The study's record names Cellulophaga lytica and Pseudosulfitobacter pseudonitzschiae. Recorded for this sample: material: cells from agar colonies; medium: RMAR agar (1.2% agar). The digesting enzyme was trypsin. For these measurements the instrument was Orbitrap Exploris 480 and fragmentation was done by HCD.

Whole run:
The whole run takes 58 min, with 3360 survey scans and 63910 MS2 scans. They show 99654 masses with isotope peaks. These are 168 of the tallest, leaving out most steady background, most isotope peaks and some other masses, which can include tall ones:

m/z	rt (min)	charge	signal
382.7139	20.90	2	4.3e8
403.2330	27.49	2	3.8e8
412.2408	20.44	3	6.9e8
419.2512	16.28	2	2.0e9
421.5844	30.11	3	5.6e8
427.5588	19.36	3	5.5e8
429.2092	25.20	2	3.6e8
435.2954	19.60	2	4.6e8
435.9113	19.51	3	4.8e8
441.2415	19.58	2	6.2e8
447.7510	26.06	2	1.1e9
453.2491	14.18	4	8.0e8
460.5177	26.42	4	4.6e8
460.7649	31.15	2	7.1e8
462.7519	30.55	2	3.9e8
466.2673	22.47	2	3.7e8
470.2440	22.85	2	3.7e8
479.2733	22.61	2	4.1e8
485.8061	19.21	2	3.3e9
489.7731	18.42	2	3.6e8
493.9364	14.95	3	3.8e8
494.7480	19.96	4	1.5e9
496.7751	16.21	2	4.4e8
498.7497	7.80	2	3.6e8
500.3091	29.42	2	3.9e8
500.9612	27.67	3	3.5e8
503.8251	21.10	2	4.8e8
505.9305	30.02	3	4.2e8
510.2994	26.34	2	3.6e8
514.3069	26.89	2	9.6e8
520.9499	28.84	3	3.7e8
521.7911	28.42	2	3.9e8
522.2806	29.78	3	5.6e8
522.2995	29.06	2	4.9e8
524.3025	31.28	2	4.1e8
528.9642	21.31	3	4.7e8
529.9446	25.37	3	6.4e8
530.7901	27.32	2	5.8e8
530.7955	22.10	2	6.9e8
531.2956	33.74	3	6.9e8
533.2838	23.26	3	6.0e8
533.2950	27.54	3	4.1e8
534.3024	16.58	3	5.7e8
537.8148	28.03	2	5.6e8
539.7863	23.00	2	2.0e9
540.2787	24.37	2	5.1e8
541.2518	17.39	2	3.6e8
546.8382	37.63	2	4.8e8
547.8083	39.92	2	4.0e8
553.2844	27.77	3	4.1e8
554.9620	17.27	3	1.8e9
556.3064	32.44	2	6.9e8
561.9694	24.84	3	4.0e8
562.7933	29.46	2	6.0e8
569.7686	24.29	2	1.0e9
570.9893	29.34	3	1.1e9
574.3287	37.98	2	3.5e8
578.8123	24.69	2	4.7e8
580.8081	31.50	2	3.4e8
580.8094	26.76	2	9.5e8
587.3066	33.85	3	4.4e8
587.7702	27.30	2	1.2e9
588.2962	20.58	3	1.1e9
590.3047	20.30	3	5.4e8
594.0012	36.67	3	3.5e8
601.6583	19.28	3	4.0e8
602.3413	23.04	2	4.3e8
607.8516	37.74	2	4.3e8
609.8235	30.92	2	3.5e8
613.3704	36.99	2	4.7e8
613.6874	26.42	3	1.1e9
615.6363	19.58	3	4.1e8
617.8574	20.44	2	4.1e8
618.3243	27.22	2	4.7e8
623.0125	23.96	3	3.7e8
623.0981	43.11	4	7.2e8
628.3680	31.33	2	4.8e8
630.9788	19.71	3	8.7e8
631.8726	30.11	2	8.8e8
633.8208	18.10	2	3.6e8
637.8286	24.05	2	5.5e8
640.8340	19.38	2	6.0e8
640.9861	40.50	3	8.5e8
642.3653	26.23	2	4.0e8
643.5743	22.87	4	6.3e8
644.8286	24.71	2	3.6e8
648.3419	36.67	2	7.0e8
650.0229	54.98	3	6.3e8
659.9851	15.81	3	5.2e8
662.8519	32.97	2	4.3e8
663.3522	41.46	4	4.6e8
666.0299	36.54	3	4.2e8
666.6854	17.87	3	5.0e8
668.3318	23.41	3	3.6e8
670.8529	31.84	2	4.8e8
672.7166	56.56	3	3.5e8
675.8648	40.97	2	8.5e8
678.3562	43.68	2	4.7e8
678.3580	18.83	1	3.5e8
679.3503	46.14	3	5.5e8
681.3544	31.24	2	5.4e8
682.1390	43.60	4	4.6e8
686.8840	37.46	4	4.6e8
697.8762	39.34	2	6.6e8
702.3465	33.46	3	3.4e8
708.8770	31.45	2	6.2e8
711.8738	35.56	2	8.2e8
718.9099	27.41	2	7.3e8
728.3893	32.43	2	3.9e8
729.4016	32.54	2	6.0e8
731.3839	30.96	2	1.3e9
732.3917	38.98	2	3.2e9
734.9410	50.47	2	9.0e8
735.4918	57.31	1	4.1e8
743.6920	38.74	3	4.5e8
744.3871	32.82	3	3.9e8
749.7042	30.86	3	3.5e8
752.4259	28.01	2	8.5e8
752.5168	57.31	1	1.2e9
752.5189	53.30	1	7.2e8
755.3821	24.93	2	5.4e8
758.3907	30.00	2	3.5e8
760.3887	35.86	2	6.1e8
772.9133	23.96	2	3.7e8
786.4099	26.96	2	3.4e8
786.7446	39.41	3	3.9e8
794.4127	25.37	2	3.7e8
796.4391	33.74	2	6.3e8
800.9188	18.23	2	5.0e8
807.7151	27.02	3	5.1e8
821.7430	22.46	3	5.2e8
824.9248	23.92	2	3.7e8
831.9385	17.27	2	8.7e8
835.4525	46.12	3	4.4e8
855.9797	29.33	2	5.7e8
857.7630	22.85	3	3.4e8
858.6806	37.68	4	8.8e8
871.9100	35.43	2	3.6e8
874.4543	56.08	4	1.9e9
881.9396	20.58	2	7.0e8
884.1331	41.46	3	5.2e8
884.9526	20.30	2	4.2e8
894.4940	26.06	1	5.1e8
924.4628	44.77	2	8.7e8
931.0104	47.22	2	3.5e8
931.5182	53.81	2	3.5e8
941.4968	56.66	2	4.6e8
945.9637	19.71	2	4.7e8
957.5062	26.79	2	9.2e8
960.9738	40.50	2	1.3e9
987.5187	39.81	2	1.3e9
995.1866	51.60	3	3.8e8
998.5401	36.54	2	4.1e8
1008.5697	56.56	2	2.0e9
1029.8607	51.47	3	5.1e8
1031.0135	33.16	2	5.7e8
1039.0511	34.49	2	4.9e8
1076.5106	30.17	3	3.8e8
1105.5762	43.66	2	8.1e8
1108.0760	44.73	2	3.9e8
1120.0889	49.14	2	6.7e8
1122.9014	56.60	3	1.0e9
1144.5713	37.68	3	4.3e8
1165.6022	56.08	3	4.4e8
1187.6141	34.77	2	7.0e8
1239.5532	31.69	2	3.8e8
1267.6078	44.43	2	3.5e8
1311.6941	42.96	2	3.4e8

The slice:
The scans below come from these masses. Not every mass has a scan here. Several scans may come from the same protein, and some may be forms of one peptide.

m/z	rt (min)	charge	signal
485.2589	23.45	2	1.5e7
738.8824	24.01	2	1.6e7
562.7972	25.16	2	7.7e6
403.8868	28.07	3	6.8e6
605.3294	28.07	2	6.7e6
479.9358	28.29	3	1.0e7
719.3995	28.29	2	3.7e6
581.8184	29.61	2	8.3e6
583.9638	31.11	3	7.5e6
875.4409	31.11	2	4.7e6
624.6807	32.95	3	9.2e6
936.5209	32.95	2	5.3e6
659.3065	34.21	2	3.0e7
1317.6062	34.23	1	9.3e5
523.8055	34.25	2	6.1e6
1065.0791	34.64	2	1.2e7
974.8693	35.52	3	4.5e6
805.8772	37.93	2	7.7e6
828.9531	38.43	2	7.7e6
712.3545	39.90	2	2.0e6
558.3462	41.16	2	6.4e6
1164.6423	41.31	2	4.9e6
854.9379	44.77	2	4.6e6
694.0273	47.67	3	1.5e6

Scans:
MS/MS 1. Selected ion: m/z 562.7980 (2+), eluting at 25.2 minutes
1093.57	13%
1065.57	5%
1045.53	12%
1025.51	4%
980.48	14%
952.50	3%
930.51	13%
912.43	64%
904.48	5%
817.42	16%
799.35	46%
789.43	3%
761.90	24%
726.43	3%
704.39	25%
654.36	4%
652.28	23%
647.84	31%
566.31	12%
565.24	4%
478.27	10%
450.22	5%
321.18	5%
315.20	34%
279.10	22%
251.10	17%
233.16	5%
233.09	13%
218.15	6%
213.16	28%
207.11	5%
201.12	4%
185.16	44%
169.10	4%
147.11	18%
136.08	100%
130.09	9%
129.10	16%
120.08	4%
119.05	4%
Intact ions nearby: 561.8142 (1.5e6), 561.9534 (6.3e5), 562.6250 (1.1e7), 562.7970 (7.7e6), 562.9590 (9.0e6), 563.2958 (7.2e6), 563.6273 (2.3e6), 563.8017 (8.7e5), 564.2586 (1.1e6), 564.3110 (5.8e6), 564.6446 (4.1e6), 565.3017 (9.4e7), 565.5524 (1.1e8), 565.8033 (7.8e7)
Assignments:
- 120.08: immonium F
- 129.10: y1-H2O
- 130.09: y1-NH3
- 147.11: y1
- 185.16: a2
- 213.16: b2
- 321.18: y3
- 450.22: y4
- 565.24: y5
- 652.28: y6
- 799.35: y7
- 912.43: y8
- 1025.51: y9
Proposed peptides:
* VIIFSDESSK [99%]
From: LmbE family protein (Celly_3156, F0RE18)

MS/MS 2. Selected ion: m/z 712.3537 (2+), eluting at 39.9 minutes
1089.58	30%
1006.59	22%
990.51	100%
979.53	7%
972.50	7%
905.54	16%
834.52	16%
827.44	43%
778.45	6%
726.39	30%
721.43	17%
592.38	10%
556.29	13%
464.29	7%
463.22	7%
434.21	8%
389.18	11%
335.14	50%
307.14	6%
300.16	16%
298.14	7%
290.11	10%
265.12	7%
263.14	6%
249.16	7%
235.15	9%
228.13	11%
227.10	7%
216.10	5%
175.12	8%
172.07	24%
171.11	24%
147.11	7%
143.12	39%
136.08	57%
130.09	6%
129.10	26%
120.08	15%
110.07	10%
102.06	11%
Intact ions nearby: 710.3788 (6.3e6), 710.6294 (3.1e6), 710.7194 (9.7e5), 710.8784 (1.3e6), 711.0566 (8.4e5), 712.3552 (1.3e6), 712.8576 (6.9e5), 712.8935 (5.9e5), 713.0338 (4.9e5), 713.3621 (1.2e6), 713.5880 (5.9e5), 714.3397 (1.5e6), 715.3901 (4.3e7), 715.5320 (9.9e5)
Assignments:
- 120.08: immonium F
- 136.08: immonium Y
- 143.12: GI-CO internal
- 171.11: GI internal
- 172.07: b2
- 175.12: y1
- 235.15: YV-CO internal
- 263.14: YV internal
- 265.12: YT internal
- 307.14: a3
- 335.14: b3
- 434.21: b4
- 556.29: y4
- 726.39: y6
- 827.44: y7
- 972.50: y8-H2O
- 990.51: y8
- 1089.58: y9
Proposed peptides:
* GNYVYTGISFFR [99%]
From: LmbE family protein (Celly_3156, F0RE18)

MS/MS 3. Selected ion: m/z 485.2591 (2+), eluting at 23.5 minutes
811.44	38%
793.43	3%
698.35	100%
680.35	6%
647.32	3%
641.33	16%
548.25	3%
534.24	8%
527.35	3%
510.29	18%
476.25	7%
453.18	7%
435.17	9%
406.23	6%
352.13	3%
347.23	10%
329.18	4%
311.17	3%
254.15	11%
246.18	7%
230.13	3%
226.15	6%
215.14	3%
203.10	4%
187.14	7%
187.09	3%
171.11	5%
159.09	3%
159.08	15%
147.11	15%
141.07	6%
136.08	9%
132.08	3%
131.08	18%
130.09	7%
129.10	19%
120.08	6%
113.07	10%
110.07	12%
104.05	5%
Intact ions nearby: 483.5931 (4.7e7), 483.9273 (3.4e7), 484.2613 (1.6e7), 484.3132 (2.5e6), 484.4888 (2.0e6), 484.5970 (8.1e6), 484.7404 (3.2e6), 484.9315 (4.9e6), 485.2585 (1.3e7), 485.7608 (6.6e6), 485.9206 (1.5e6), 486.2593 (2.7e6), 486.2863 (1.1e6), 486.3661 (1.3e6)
Assignments:
- 104.05: immonium M
- 129.10: y1-H2O
- 130.09: y1-NH3
- 131.08: a2
- 136.08: immonium Y
- 141.07: b2-H2O
- 147.11: y1
- 159.08: b2
- 171.11: LG internal
- 187.14: TL-CO internal
- 215.14: TL internal
- 246.18: y2
- 254.15: b3-H2O
- 311.17: b4-H2O
- 329.18: b4
- 347.23: y3
- 352.13: GMY internal
- 406.23: y7 2+
- 476.25: p-H2O 2+
- 510.29: y4
- 641.33: y5
- 680.35: y6-H2O
- 698.35: y6
- 793.43: y7-H2O
- 811.44: y7
Proposed peptides:
* GTLGMYTVK [99%]
From: LmbE family protein (Celly_3156, F0RE18)

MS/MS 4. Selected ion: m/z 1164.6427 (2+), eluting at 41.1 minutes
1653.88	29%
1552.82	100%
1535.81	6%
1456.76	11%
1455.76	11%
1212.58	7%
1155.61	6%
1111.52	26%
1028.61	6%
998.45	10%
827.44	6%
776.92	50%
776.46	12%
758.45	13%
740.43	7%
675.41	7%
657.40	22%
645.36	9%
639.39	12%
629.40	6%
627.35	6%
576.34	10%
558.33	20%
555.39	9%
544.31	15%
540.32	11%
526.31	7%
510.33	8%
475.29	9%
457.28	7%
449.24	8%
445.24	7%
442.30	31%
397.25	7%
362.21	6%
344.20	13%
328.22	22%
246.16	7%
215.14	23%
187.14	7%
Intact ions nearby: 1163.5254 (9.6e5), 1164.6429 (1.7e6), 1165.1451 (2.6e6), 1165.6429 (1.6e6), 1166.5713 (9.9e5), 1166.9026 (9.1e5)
Assignments:
- 187.14: a2
- 215.14: b2
- 328.22: b3
- 344.20: IFT-H2O internal
- 362.21: IFT internal
- 442.30: y4
- 449.24: FTVT internal
- 457.28: b4-H2O
- 475.29: b4
- 555.39: y5
- 558.33: b5-H2O
- 576.34: b5
- 657.40: b6-H2O
- 675.41: b6
- 758.45: b7-H2O
- 776.46: b7
- 776.92: y15 2+
- 827.44: y16 2+
- 1028.61: y10
- 1455.76: y14
- 1456.76: y14 M+1
- 1535.81: y15-NH3
- 1552.82: y15
- 1653.88: y16
Proposed peptides:
* TIIFTVTPPNSESEGSILPVVK [90%]
From: LmbE family protein (Celly_3156, F0RE18)

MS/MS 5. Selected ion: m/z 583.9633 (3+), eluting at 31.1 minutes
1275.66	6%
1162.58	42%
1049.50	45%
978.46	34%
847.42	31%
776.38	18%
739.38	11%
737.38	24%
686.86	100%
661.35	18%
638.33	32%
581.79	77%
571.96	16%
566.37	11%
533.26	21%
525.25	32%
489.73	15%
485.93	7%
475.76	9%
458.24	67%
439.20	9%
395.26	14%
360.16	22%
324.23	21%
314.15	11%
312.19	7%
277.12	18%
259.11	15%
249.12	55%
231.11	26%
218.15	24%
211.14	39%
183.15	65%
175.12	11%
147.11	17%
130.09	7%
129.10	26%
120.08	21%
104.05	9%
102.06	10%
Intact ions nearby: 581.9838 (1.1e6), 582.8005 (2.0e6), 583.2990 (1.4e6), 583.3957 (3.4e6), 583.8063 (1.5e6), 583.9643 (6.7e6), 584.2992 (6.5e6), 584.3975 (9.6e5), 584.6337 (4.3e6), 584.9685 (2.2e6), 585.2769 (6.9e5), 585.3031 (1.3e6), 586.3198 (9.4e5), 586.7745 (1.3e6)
Assignments:
- 102.06: a1
- 104.05: immonium M
- 120.08: immonium F
- 129.10: y1-H2O
- 130.09: y1-NH3
- 147.11: y1
- 183.15: PI-CO internal
- 211.14: PI internal
- 218.15: y2
- 249.12: a2
- 259.11: b2-H2O
- 277.12: b2
- 312.19: TPI internal
- 324.23: PIL internal
- 360.16: b3-H2O
- 395.26: PILA internal
- 458.24: y13 3+
- 489.73: y9 2+
- 525.25: y10 2+
- 533.26: y5
- 581.79: y11 2+
- 638.33: y12 2+
- 661.35: y6
- 686.86: y13 2+
- 737.38: y14 2+
- 776.38: y7
- 847.42: y8
- 978.46: y9
- 1049.50: y10
- 1162.58: y11
- 1275.66: y12
Proposed peptides:
* EFTPILAMADKGEEAK [99%]
From: LmbE family protein (Celly_3156, F0RE18)

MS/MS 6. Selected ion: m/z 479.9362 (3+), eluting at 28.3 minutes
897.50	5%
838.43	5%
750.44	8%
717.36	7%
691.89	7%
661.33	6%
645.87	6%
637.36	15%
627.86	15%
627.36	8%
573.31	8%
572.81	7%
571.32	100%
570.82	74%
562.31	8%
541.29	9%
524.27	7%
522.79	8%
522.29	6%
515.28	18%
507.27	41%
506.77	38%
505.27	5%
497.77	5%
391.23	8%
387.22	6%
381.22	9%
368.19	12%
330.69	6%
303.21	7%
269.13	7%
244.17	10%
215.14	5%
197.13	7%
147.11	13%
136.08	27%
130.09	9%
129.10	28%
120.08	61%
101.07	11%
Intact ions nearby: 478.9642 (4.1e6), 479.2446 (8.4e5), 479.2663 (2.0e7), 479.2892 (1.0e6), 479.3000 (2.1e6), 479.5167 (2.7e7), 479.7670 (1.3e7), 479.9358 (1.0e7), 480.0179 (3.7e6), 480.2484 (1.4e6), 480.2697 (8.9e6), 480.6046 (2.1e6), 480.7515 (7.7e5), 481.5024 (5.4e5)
Assignments:
- 101.07: immonium Q
- 120.08: immonium F
- 129.10: y1-H2O
- 130.09: y1-NH3
- 136.08: immonium Y
- 147.11: y1
- 391.23: y3-H2O
- 506.77: b8-NH3 2+
- 507.27: b8-NH3 2+ M+1
- 515.28: b8 2+
- 524.27: y4
- 541.29: b4
- 572.81: y9-H2O 2+
- 573.31: y9-NH3 2+
- 637.36: y5
- 645.87: y10 2+
- 750.44: y6
- 897.50: y7
Proposed peptides:
* FKQHFLLDYVK [99%]
From: LmbE family protein (Celly_3156, F0RE18)

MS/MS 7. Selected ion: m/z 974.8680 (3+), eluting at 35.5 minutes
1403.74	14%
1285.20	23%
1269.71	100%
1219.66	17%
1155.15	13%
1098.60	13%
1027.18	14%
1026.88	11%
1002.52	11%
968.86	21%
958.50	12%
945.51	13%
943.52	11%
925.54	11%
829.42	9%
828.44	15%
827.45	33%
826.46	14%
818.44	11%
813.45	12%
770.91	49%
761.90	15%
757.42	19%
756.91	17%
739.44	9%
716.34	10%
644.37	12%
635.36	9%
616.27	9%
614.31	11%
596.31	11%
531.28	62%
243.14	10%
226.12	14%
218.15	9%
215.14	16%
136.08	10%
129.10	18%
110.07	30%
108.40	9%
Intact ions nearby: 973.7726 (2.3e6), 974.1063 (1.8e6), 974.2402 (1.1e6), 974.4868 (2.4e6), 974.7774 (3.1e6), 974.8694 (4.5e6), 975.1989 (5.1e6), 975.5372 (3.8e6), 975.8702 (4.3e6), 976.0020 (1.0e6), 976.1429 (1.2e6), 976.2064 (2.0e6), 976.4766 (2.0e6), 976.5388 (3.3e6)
Assignments:
- 110.07: immonium H
- 129.10: y1-H2O
- 136.08: immonium Y
- 215.14: a2
- 218.15: y2
- 243.14: b2
- 531.28: y5
- 596.31: b5-H2O
- 614.31: b5
- 635.36: y12 2+
- 644.37: y6
- 739.44: y7-H2O
- 761.90: b13-H2O 2+
- 770.91: b13 2+
- 818.44: b14-H2O 2+
- 826.46: b7
- 827.45: b14 2+
- 925.54: b8
- 968.86: p-H2O 3+
- 1098.60: y20 2+
- 1155.15: y21 2+
- 1219.66: y22 2+
- 1269.71: y12
- 1403.74: b12
Proposed peptides:
* ELNKELVVISYDHIPTQSVLLPSEAK [90%]
From: LmbE family protein (Celly_3156, F0RE18)

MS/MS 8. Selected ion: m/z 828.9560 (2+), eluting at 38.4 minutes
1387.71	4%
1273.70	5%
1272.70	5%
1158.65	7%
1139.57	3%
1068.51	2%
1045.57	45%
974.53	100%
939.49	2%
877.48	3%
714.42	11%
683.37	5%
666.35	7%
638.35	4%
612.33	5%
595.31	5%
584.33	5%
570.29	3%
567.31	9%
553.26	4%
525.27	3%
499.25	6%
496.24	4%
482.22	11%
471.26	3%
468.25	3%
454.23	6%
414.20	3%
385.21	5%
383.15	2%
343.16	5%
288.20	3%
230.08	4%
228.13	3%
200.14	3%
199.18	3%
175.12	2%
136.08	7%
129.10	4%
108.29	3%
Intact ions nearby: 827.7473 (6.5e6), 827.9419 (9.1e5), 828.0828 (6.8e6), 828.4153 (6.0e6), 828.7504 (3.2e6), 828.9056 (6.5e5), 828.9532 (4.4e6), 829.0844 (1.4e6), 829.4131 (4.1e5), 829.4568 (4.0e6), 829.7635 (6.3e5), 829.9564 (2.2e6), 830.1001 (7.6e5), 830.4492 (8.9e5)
Assignments:
- 136.08: immonium Y
- 175.12: y1
- 200.14: NI-CO internal
- 228.13: NI internal
- 230.08: DN internal
- 343.16: DNI internal
- 385.21: b4
- 414.20: DNIA internal
- 471.26: a5
- 482.22: b5-NH3
- 499.25: b5
- 595.31: b6-NH3
- 612.33: b6
- 666.35: b7-NH3
- 683.37: b7
- 714.42: y6
- 877.48: y7
- 974.53: y8
- 1045.57: y9
- 1158.65: y10
- 1272.70: y11
- 1273.70: y11 M+1
- 1387.71: y12
Proposed peptides:
* LGVDNIAPYPLELSR [99%]
From: LmbE family protein (Celly_3156, F0RE18)

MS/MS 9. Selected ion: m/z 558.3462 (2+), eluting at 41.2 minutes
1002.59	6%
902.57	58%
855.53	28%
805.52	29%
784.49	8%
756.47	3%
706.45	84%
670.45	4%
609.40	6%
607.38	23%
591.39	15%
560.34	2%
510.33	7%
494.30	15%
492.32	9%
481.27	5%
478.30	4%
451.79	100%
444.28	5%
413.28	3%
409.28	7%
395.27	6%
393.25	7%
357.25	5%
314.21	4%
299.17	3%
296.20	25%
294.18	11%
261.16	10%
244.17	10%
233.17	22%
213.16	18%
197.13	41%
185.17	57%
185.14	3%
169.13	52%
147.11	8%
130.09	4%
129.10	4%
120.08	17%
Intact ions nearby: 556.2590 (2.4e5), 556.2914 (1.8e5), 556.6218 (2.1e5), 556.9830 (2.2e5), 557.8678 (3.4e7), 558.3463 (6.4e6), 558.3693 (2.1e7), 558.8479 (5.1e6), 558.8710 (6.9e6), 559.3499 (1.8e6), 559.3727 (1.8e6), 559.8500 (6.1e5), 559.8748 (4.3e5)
Assignments:
- 120.08: immonium F
- 129.10: y1-H2O
- 130.09: y1-NH3
- 147.11: y1
- 233.17: a2
- 244.17: y2
- 261.16: b2
- 357.25: y3
- 444.28: y4
- 670.45: y6
- 784.49: y7
- 855.53: y8
- 1002.59: y9
Proposed peptides:
* LFANLLSLPK [99%]
From: LmbE family protein (Celly_3156, F0RE18)
Likely co-fragmented peptide: VLPVVITVFK (2+, m/z 557.87): b2 213.16, y2 294.18, y3 393.25, b4 409.28, y4 494.30, y5 607.38, y6 706.45, y7 805.52, y8 902.57

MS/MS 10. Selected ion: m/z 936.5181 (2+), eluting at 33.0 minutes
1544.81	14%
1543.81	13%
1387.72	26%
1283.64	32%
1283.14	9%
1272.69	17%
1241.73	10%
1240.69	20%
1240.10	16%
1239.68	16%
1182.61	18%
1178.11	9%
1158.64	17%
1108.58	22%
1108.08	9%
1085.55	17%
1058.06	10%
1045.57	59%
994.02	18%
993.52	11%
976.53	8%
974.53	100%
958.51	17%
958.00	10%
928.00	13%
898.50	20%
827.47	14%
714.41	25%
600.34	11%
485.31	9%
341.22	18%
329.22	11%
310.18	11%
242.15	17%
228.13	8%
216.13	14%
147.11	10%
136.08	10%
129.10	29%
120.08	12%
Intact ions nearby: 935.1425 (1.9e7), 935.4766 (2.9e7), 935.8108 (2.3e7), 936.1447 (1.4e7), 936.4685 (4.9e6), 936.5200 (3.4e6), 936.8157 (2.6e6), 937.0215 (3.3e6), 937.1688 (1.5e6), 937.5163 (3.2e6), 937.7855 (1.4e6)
Relative to scan 8, this peptide measures about 215.12 Da heavier. Recurring here: scan 8's y6, y8, y9, y10, y11 and y12. Moved by the same mass: that scan's b4 to 600.34 (b6 here), b6 to 827.47 (b8 here), b7 to 898.50 (b9 here).
Assignments:
- 136.08: immonium Y
- 216.13: b2
- 228.13: NI internal
- 329.22: b3
- 485.31: b5
- 600.34: b6
- 714.41: y6
- 827.47: b8
- 898.50: b9
- 928.00: p-NH3 2+
- 974.53: y8
- 1045.57: y9
- 1158.64: y10
- 1272.69: y11
- 1387.72: y12
- 1543.81: y14
- 1544.81: y14 M+1
Proposed peptides:
* SKLGVDNIAPYPLELSR [99%]
From: LmbE family protein (Celly_3156, F0RE18)

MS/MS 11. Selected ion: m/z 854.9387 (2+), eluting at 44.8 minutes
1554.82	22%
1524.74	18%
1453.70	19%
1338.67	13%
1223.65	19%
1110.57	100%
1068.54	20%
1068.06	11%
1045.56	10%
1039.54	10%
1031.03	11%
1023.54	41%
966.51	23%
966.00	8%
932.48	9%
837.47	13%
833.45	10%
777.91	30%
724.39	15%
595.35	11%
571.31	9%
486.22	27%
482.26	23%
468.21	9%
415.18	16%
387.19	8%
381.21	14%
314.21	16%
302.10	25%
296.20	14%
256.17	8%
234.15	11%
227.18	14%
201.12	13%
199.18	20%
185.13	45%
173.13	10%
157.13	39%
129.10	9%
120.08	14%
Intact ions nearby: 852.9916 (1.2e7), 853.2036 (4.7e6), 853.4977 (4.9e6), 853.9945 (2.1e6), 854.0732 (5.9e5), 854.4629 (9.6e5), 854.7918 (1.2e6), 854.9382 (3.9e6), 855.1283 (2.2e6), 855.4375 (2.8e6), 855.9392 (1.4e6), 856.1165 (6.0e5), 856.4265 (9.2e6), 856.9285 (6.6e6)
Assignments:
- 120.08: immonium F
- 129.10: y1-H2O
- 157.13: a2
- 173.13: IS-CO internal
- 185.13: b2
- 201.12: IS internal
- 234.15: y2
- 256.17: b3
- 302.10: ADD internal
- 381.21: y3
- 415.18: LADD internal
- 468.21: b5-H2O
- 482.26: y4
- 486.22: b5
- 595.35: y5
- 724.39: y6
- 837.47: y7
- 966.51: y8
- 1023.54: y9
- 1110.57: y10
- 1223.65: y11
- 1338.67: y12
- 1453.70: y13
- 1524.74: y14
Proposed peptides:
* ALADDISGEIELTFSK [99%]
From: LmbE family protein (Celly_3156, F0RE18)

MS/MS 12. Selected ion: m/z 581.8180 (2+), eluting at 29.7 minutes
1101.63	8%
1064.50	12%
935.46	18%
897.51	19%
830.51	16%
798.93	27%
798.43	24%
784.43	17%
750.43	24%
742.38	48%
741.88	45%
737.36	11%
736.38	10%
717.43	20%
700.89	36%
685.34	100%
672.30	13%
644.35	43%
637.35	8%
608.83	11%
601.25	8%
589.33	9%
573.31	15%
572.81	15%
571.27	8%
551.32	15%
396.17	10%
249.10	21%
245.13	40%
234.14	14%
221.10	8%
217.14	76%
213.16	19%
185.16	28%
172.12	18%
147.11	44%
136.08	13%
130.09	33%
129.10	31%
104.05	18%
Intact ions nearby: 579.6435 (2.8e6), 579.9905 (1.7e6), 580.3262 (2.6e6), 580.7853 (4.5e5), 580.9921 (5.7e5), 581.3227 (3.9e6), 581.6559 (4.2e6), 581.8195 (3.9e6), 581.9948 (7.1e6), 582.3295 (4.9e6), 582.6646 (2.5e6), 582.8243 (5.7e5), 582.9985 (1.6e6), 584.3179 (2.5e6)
Compared with scan 6, the neutral mass is about 275.17 Da lighter. Shared peaks include that scan's y1, y5, y6 and y7.
Assignments:
- 129.10: y1-H2O
- 130.09: y1-NH3
- 136.08: immonium Y
- 147.11: y1
- 249.10: b2-NH3
- 396.17: b3-NH3
- 572.81: p-H2O 2+
- 573.31: p-NH3 2+
- 637.35: y5
- 736.38: b6-H2O
- 737.36: b6-NH3
- 750.43: y6
- 897.51: y7
Proposed peptides:
* QHFLLDYVK [99%]
From: LmbE family protein (Celly_3156, F0RE18)

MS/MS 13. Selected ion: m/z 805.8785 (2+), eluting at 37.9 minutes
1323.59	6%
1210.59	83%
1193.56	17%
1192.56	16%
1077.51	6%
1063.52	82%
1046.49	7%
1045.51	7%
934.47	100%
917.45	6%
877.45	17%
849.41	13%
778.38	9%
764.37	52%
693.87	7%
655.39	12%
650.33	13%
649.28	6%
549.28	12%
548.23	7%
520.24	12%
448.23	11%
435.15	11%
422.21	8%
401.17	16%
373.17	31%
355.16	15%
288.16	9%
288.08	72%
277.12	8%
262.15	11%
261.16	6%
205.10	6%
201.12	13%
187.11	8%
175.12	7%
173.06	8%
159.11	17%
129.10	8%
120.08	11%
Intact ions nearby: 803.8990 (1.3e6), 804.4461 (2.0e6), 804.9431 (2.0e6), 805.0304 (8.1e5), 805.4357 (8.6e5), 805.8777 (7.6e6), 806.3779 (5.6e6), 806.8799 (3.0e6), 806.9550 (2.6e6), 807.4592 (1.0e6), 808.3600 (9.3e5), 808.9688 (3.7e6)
Assignments:
- 120.08: immonium F
- 173.06: b2
- 175.12: y1
- 261.16: IF internal
- 262.15: y2
- 277.12: FE internal
- 288.08: b3
- 373.17: a4
- 401.17: b4
- 448.23: y3
- 520.24: a5
- 548.23: b5
- 549.28: y4
- 650.33: y5
- 764.37: y6
- 877.45: y7
- 917.45: y8-NH3
- 934.47: y8
- 1045.51: y9-H2O
- 1046.49: y9-NH3
- 1063.52: y9
- 1193.56: y10-NH3
- 1210.59: y10
Proposed peptides:
* GDDIFEGINTTWSR [99%]
From: LmbE family protein (Celly_3156, F0RE18)

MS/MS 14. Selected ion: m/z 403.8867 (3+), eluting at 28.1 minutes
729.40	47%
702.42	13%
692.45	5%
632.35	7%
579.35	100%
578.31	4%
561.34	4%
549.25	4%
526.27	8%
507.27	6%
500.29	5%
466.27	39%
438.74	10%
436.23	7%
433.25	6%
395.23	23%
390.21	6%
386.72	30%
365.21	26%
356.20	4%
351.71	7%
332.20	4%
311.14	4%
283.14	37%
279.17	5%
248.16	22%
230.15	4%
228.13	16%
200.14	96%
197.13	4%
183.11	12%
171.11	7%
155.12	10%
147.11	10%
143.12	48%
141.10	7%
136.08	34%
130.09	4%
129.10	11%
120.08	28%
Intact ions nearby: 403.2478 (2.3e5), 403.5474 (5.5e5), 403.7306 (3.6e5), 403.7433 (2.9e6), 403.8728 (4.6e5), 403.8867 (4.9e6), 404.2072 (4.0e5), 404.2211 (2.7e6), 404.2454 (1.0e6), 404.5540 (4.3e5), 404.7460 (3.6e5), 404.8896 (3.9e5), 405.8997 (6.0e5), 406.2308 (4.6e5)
Assignments:
- 120.08: immonium F
- 129.10: y1-H2O
- 130.09: y1-NH3
- 136.08: immonium Y
- 143.12: a2
- 147.11: y1
- 171.11: b2
- 365.21: y6 2+
- 390.21: y3
- 438.74: y7 2+
- 526.27: PNKW internal
- 632.35: y5
- 729.40: y6
Proposed peptides:
* GLYFPNKWGK [99%]
From: LmbE family protein (Celly_3156, F0RE18)

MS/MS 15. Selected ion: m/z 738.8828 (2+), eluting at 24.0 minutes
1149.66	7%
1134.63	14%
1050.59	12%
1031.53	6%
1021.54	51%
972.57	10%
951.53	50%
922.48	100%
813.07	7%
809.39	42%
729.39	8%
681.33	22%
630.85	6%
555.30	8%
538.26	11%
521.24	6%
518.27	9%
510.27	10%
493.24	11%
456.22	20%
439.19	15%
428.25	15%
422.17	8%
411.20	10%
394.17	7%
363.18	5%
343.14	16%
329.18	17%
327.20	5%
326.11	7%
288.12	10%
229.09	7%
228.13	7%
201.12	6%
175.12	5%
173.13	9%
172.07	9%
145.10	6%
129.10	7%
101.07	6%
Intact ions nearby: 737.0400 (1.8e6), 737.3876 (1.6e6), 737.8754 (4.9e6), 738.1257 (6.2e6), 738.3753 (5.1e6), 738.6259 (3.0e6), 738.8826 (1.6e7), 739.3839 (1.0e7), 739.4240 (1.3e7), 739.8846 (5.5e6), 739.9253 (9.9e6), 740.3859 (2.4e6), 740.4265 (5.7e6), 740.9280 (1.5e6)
Assignments:
- 101.07: immonium Q
- 172.07: b2
- 175.12: y1
- 228.13: NL internal
- 229.09: b3
- 326.11: b4-NH3
- 327.20: NLV internal
- 343.14: b4
- 439.19: b5-NH3
- 456.22: b5
- 518.27: y5
- 538.26: b6-NH3
- 681.33: y6
- 809.39: y7
- 922.48: y8
- 1021.54: y9
- 1134.63: y10
Proposed peptides:
* NGGNLVIQYNTAGR [99%]
From: LmbE family protein (Celly_3156, F0RE18)
Likely co-fragmented peptide: TVQVVPHITNEIK (2+, m/z 739.42): b2 201.12, b3 329.18, b4 428.25, y8 951.53, y9 1050.59, y10 1149.66

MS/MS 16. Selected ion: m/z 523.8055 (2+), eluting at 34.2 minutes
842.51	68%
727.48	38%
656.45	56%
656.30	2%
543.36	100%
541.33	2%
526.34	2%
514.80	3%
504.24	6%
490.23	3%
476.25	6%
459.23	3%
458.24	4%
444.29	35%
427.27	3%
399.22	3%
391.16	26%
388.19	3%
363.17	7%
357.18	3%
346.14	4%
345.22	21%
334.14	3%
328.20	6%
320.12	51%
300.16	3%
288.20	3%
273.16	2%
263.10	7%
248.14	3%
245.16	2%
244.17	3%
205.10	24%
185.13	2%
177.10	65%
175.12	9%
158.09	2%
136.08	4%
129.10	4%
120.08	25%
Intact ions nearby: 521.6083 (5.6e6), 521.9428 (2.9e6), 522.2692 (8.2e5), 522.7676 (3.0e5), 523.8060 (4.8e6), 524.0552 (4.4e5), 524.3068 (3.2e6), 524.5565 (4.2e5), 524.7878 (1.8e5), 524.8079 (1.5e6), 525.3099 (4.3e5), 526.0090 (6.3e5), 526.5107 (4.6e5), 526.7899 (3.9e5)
Assignments:
- 120.08: immonium F
- 158.09: y1-NH3
- 175.12: y1
- 177.10: a2
- 185.13: AI internal
- 205.10: b2
- 263.10: FD internal
- 288.20: y2
- 300.16: DAI internal
- 320.12: b3
- 328.20: y3-NH3
- 334.14: FDA internal
- 345.22: y3
- 363.17: a4
- 391.16: b4
- 399.22: DAIV internal
- 427.27: y4-NH3
- 444.29: y4
- 476.25: a5
- 504.24: b5
- 514.80: p-H2O 2+
- 526.34: y5-NH3
- 543.36: y5
- 656.45: y6
- 727.48: y7
- 842.51: y8
Proposed peptides:
* GFDAIVVGIR [99%]
From: LmbE family protein (Celly_3156, F0RE18)

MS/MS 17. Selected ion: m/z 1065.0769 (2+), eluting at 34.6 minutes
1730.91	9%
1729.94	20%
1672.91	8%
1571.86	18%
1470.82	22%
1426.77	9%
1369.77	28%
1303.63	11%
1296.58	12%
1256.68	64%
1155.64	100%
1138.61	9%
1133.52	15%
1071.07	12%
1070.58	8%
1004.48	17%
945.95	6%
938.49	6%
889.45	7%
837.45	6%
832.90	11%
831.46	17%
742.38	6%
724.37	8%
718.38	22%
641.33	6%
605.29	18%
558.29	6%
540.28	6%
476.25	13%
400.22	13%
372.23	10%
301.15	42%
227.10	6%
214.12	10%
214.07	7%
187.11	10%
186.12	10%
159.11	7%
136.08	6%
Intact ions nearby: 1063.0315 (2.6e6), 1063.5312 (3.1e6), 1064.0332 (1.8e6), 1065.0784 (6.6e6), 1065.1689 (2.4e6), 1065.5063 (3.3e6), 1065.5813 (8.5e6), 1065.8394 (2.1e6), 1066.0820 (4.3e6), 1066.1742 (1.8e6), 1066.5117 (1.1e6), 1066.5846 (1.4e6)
Assignments:
- 159.11: a2
- 186.12: VN-CO internal
- 187.11: b2
- 214.12: VN internal
- 301.15: b3
- 400.22: b4
- 476.25: y4
- 540.28: b6-H2O
- 558.29: b6
- 605.29: y5
- 641.33: b7-H2O
- 718.38: y6
- 742.38: b8-H2O
- 831.46: y7
- 1138.61: y10-NH3
- 1155.64: y10
- 1256.68: y11
- 1369.77: y12
- 1470.82: y13
- 1571.86: y14
- 1672.91: y15
- 1729.94: y16
Proposed peptides:
* SVNVGTTTLTPNILLENNTK [99%]
From: LmbE family protein (Celly_3156, F0RE18)

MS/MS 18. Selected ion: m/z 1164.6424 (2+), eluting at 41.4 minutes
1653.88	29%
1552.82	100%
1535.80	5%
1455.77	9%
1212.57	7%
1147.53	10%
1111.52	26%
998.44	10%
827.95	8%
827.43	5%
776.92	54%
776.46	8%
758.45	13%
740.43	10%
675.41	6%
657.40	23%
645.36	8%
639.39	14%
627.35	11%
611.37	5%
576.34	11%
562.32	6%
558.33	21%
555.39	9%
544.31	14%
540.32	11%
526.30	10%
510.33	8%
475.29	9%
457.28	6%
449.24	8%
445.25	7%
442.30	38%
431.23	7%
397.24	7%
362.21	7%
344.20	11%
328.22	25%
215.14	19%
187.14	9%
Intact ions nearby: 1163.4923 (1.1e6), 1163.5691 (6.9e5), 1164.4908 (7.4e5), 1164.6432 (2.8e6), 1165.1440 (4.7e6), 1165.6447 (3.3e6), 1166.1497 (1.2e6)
Same precursor as scan 4 and at about the same time. The peaks in common include that scan's b7, y4, y5, y14, y15, y15 2+, y16 and y16 2+.
Assignments:
- 187.14: a2
- 215.14: b2
- 328.22: b3
- 344.20: IFT-H2O internal
- 362.21: IFT internal
- 442.30: y4
- 449.24: FTVT internal
- 457.28: b4-H2O
- 475.29: b4
- 555.39: y5
- 558.33: b5-H2O
- 576.34: b5
- 657.40: b6-H2O
- 675.41: b6
- 758.45: b7-H2O
- 776.46: b7
- 776.92: y15 2+
- 827.43: y16 2+
- 1455.77: y14
- 1535.80: y15-NH3
- 1552.82: y15
- 1653.88: y16
Proposed peptides:
* TIIFTVTPPNSESEGSILPVVK [90%]
From: LmbE family protein (Celly_3156, F0RE18)

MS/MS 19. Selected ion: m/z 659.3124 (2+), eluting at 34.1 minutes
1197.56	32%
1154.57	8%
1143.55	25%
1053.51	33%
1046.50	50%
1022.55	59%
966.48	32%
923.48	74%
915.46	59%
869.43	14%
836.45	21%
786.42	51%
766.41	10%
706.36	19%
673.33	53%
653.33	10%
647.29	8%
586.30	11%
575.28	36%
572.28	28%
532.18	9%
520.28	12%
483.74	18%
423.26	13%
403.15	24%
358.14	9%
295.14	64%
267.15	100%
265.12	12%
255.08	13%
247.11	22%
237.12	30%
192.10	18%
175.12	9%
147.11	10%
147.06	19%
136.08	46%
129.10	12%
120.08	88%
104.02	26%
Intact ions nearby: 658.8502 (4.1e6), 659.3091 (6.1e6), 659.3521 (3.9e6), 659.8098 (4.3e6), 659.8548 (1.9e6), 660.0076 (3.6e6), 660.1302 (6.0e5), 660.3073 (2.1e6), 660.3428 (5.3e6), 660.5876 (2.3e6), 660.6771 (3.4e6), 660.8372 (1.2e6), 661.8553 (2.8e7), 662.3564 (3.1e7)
Assignments:
- 129.10: y1-H2O
- 136.08: immonium Y
- 147.11: y1
- 237.12: a2
- 247.11: b2-H2O
- 265.12: b2
- 483.74: y7 2+
- 520.28: y4
- 706.36: y5
- 869.43: y6
- 966.48: y7
- 1053.51: y8
- 1154.57: y9
Proposed peptides:
* YTSPYWLMEK [99%]
From: LmbE family protein (Celly_3156, F0RE18)
Likely co-fragmented peptide: FFVSGENLYLK (2+, m/z 658.85): b2 295.14, y3 423.26, y7 836.45, y8 923.48, y9 1022.55

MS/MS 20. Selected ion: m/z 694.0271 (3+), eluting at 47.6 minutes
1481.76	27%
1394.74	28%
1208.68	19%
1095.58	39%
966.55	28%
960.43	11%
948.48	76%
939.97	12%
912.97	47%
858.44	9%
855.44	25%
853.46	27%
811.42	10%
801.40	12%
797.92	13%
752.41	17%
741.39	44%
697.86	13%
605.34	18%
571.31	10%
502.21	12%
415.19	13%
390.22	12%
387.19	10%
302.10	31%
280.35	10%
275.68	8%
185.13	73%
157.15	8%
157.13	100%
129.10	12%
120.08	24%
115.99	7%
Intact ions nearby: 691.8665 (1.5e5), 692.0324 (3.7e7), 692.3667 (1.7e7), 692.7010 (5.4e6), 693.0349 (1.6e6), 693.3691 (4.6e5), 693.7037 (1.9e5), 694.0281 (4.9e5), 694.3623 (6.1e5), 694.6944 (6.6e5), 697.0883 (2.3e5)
Relative to scan 11, this peptide measures about 371.20 Da heavier. The peaks in common include scan 11's b2. Shifted by that mass: that scan's y2 to 605.34 (y5 here), y3 to 752.41 (y6 here), y4 to 853.46 (y7 here), y5 to 966.55 (y8 here), y6 to 1095.58 (y9 here).
Assignments:
- 120.08: immonium F
- 129.10: y1-H2O
- 157.13: a2
- 185.13: b2
- 302.10: ADD internal
- 387.19: ISGE internal
- 390.22: y3
- 605.34: y5
- 697.86: y12 2+
- 741.39: y13 2+
- 752.41: y6
- 797.92: y14 2+
- 853.46: y7
- 855.44: y15 2+
- 912.97: y16 2+
- 939.97: y17-NH3 2+
- 948.48: y17 2+
- 966.55: y8
- 1095.58: y9
- 1208.68: y10
- 1394.74: y12
- 1481.76: y13
Proposed peptides:
* ALADDISGEIELTFSKGWK [99%]
From: LmbE family protein (Celly_3156, F0RE18)

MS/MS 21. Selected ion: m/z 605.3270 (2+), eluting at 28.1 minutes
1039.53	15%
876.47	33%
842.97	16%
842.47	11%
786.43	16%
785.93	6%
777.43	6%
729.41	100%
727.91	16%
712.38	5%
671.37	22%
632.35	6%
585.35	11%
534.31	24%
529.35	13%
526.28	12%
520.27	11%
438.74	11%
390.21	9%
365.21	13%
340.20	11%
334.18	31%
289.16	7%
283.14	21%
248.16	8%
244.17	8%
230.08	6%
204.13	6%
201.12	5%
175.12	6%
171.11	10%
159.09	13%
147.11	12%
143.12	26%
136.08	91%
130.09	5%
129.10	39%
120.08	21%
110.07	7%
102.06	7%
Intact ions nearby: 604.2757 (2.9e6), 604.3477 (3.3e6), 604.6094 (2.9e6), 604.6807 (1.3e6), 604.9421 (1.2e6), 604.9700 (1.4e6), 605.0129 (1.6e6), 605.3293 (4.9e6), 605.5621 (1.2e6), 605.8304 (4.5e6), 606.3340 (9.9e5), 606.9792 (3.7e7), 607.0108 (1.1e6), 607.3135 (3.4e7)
Same neutral mass as scan 14, in a different charge state and at about the same time. Shared peaks include scan 14's b2, y1, y3, y5, y6, y6 2+ and y7 2+.
Assignments:
- 120.08: immonium F
- 129.10: y1-H2O
- 130.09: y1-NH3
- 136.08: immonium Y
- 143.12: a2
- 147.11: y1
- 159.09: immonium W
- 171.11: b2
- 204.13: y2
- 334.18: b3
- 340.20: PNK internal
- 365.21: y6 2+
- 390.21: y3
- 438.74: y7 2+
- 520.27: y8 2+
- 526.28: PNKW internal
- 632.35: y5
- 712.38: y6-NH3
- 729.41: y6
- 876.47: y7
- 1039.53: y8
Proposed peptides:
* GLYFPNKWGK [99%]
From: LmbE family protein (Celly_3156, F0RE18)

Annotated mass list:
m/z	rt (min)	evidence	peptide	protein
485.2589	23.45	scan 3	GTLGMYTVK	LmbE family protein (F0RE18)
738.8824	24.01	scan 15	NGGNLVIQYNTAGR	LmbE family protein (F0RE18)
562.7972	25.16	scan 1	VIIFSDESSK	LmbE family protein (F0RE18)
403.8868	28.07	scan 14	GLYFPNKWGK	LmbE family protein (F0RE18)
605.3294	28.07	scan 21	GLYFPNKWGK	LmbE family protein (F0RE18)
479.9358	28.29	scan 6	FKQHFLLDYVK	LmbE family protein (F0RE18)
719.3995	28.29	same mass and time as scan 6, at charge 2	FKQHFLLDYVK	LmbE family protein (F0RE18)
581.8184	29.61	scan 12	QHFLLDYVK	LmbE family protein (F0RE18)
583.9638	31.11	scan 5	EFTPILAMADKGEEAK	LmbE family protein (F0RE18)
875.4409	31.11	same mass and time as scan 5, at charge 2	EFTPILAMADKGEEAK	LmbE family protein (F0RE18)
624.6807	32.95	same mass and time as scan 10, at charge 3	SKLGVDNIAPYPLELSR	LmbE family protein (F0RE18)
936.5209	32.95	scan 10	SKLGVDNIAPYPLELSR	LmbE family protein (F0RE18)
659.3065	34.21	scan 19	YTSPYWLMEK	LmbE family protein (F0RE18)
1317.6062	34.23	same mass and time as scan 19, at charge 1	YTSPYWLMEK	LmbE family protein (F0RE18)
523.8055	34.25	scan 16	GFDAIVVGIR	LmbE family protein (F0RE18)
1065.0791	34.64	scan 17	SVNVGTTTLTPNILLENNTK	LmbE family protein (F0RE18)
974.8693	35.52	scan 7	ELNKELVVISYDHIPTQSVLLPSEAK	LmbE family protein (F0RE18)
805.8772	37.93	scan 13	GDDIFEGINTTWSR	LmbE family protein (F0RE18)
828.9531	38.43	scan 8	LGVDNIAPYPLELSR	LmbE family protein (F0RE18)
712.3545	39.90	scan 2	GNYVYTGISFFR	LmbE family protein (F0RE18)
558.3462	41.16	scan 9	LFANLLSLPK	LmbE family protein (F0RE18)
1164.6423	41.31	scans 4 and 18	TIIFTVTPPNSESEGSILPVVK	LmbE family protein (F0RE18)
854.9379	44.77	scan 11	ALADDISGEIELTFSK	LmbE family protein (F0RE18)
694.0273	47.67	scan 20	ALADDISGEIELTFSKGWK	LmbE family protein (F0RE18)

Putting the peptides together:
- Scans 1, 2, 3, 4, 5, 6, 7, 8, 9, 10, 11, 12, 13, 14, 15, 16, 17, 18, 19, 20 and 21: 19 peptides of LmbE family protein (Celly_3156, F0RE18). These scans cover residues 283-296, 394-413, 428-446, 509-518, 526-544, 562-583, 588-613, 662-671, 681-722, 761-786, 798-809 and 821-830 of its 832 residues.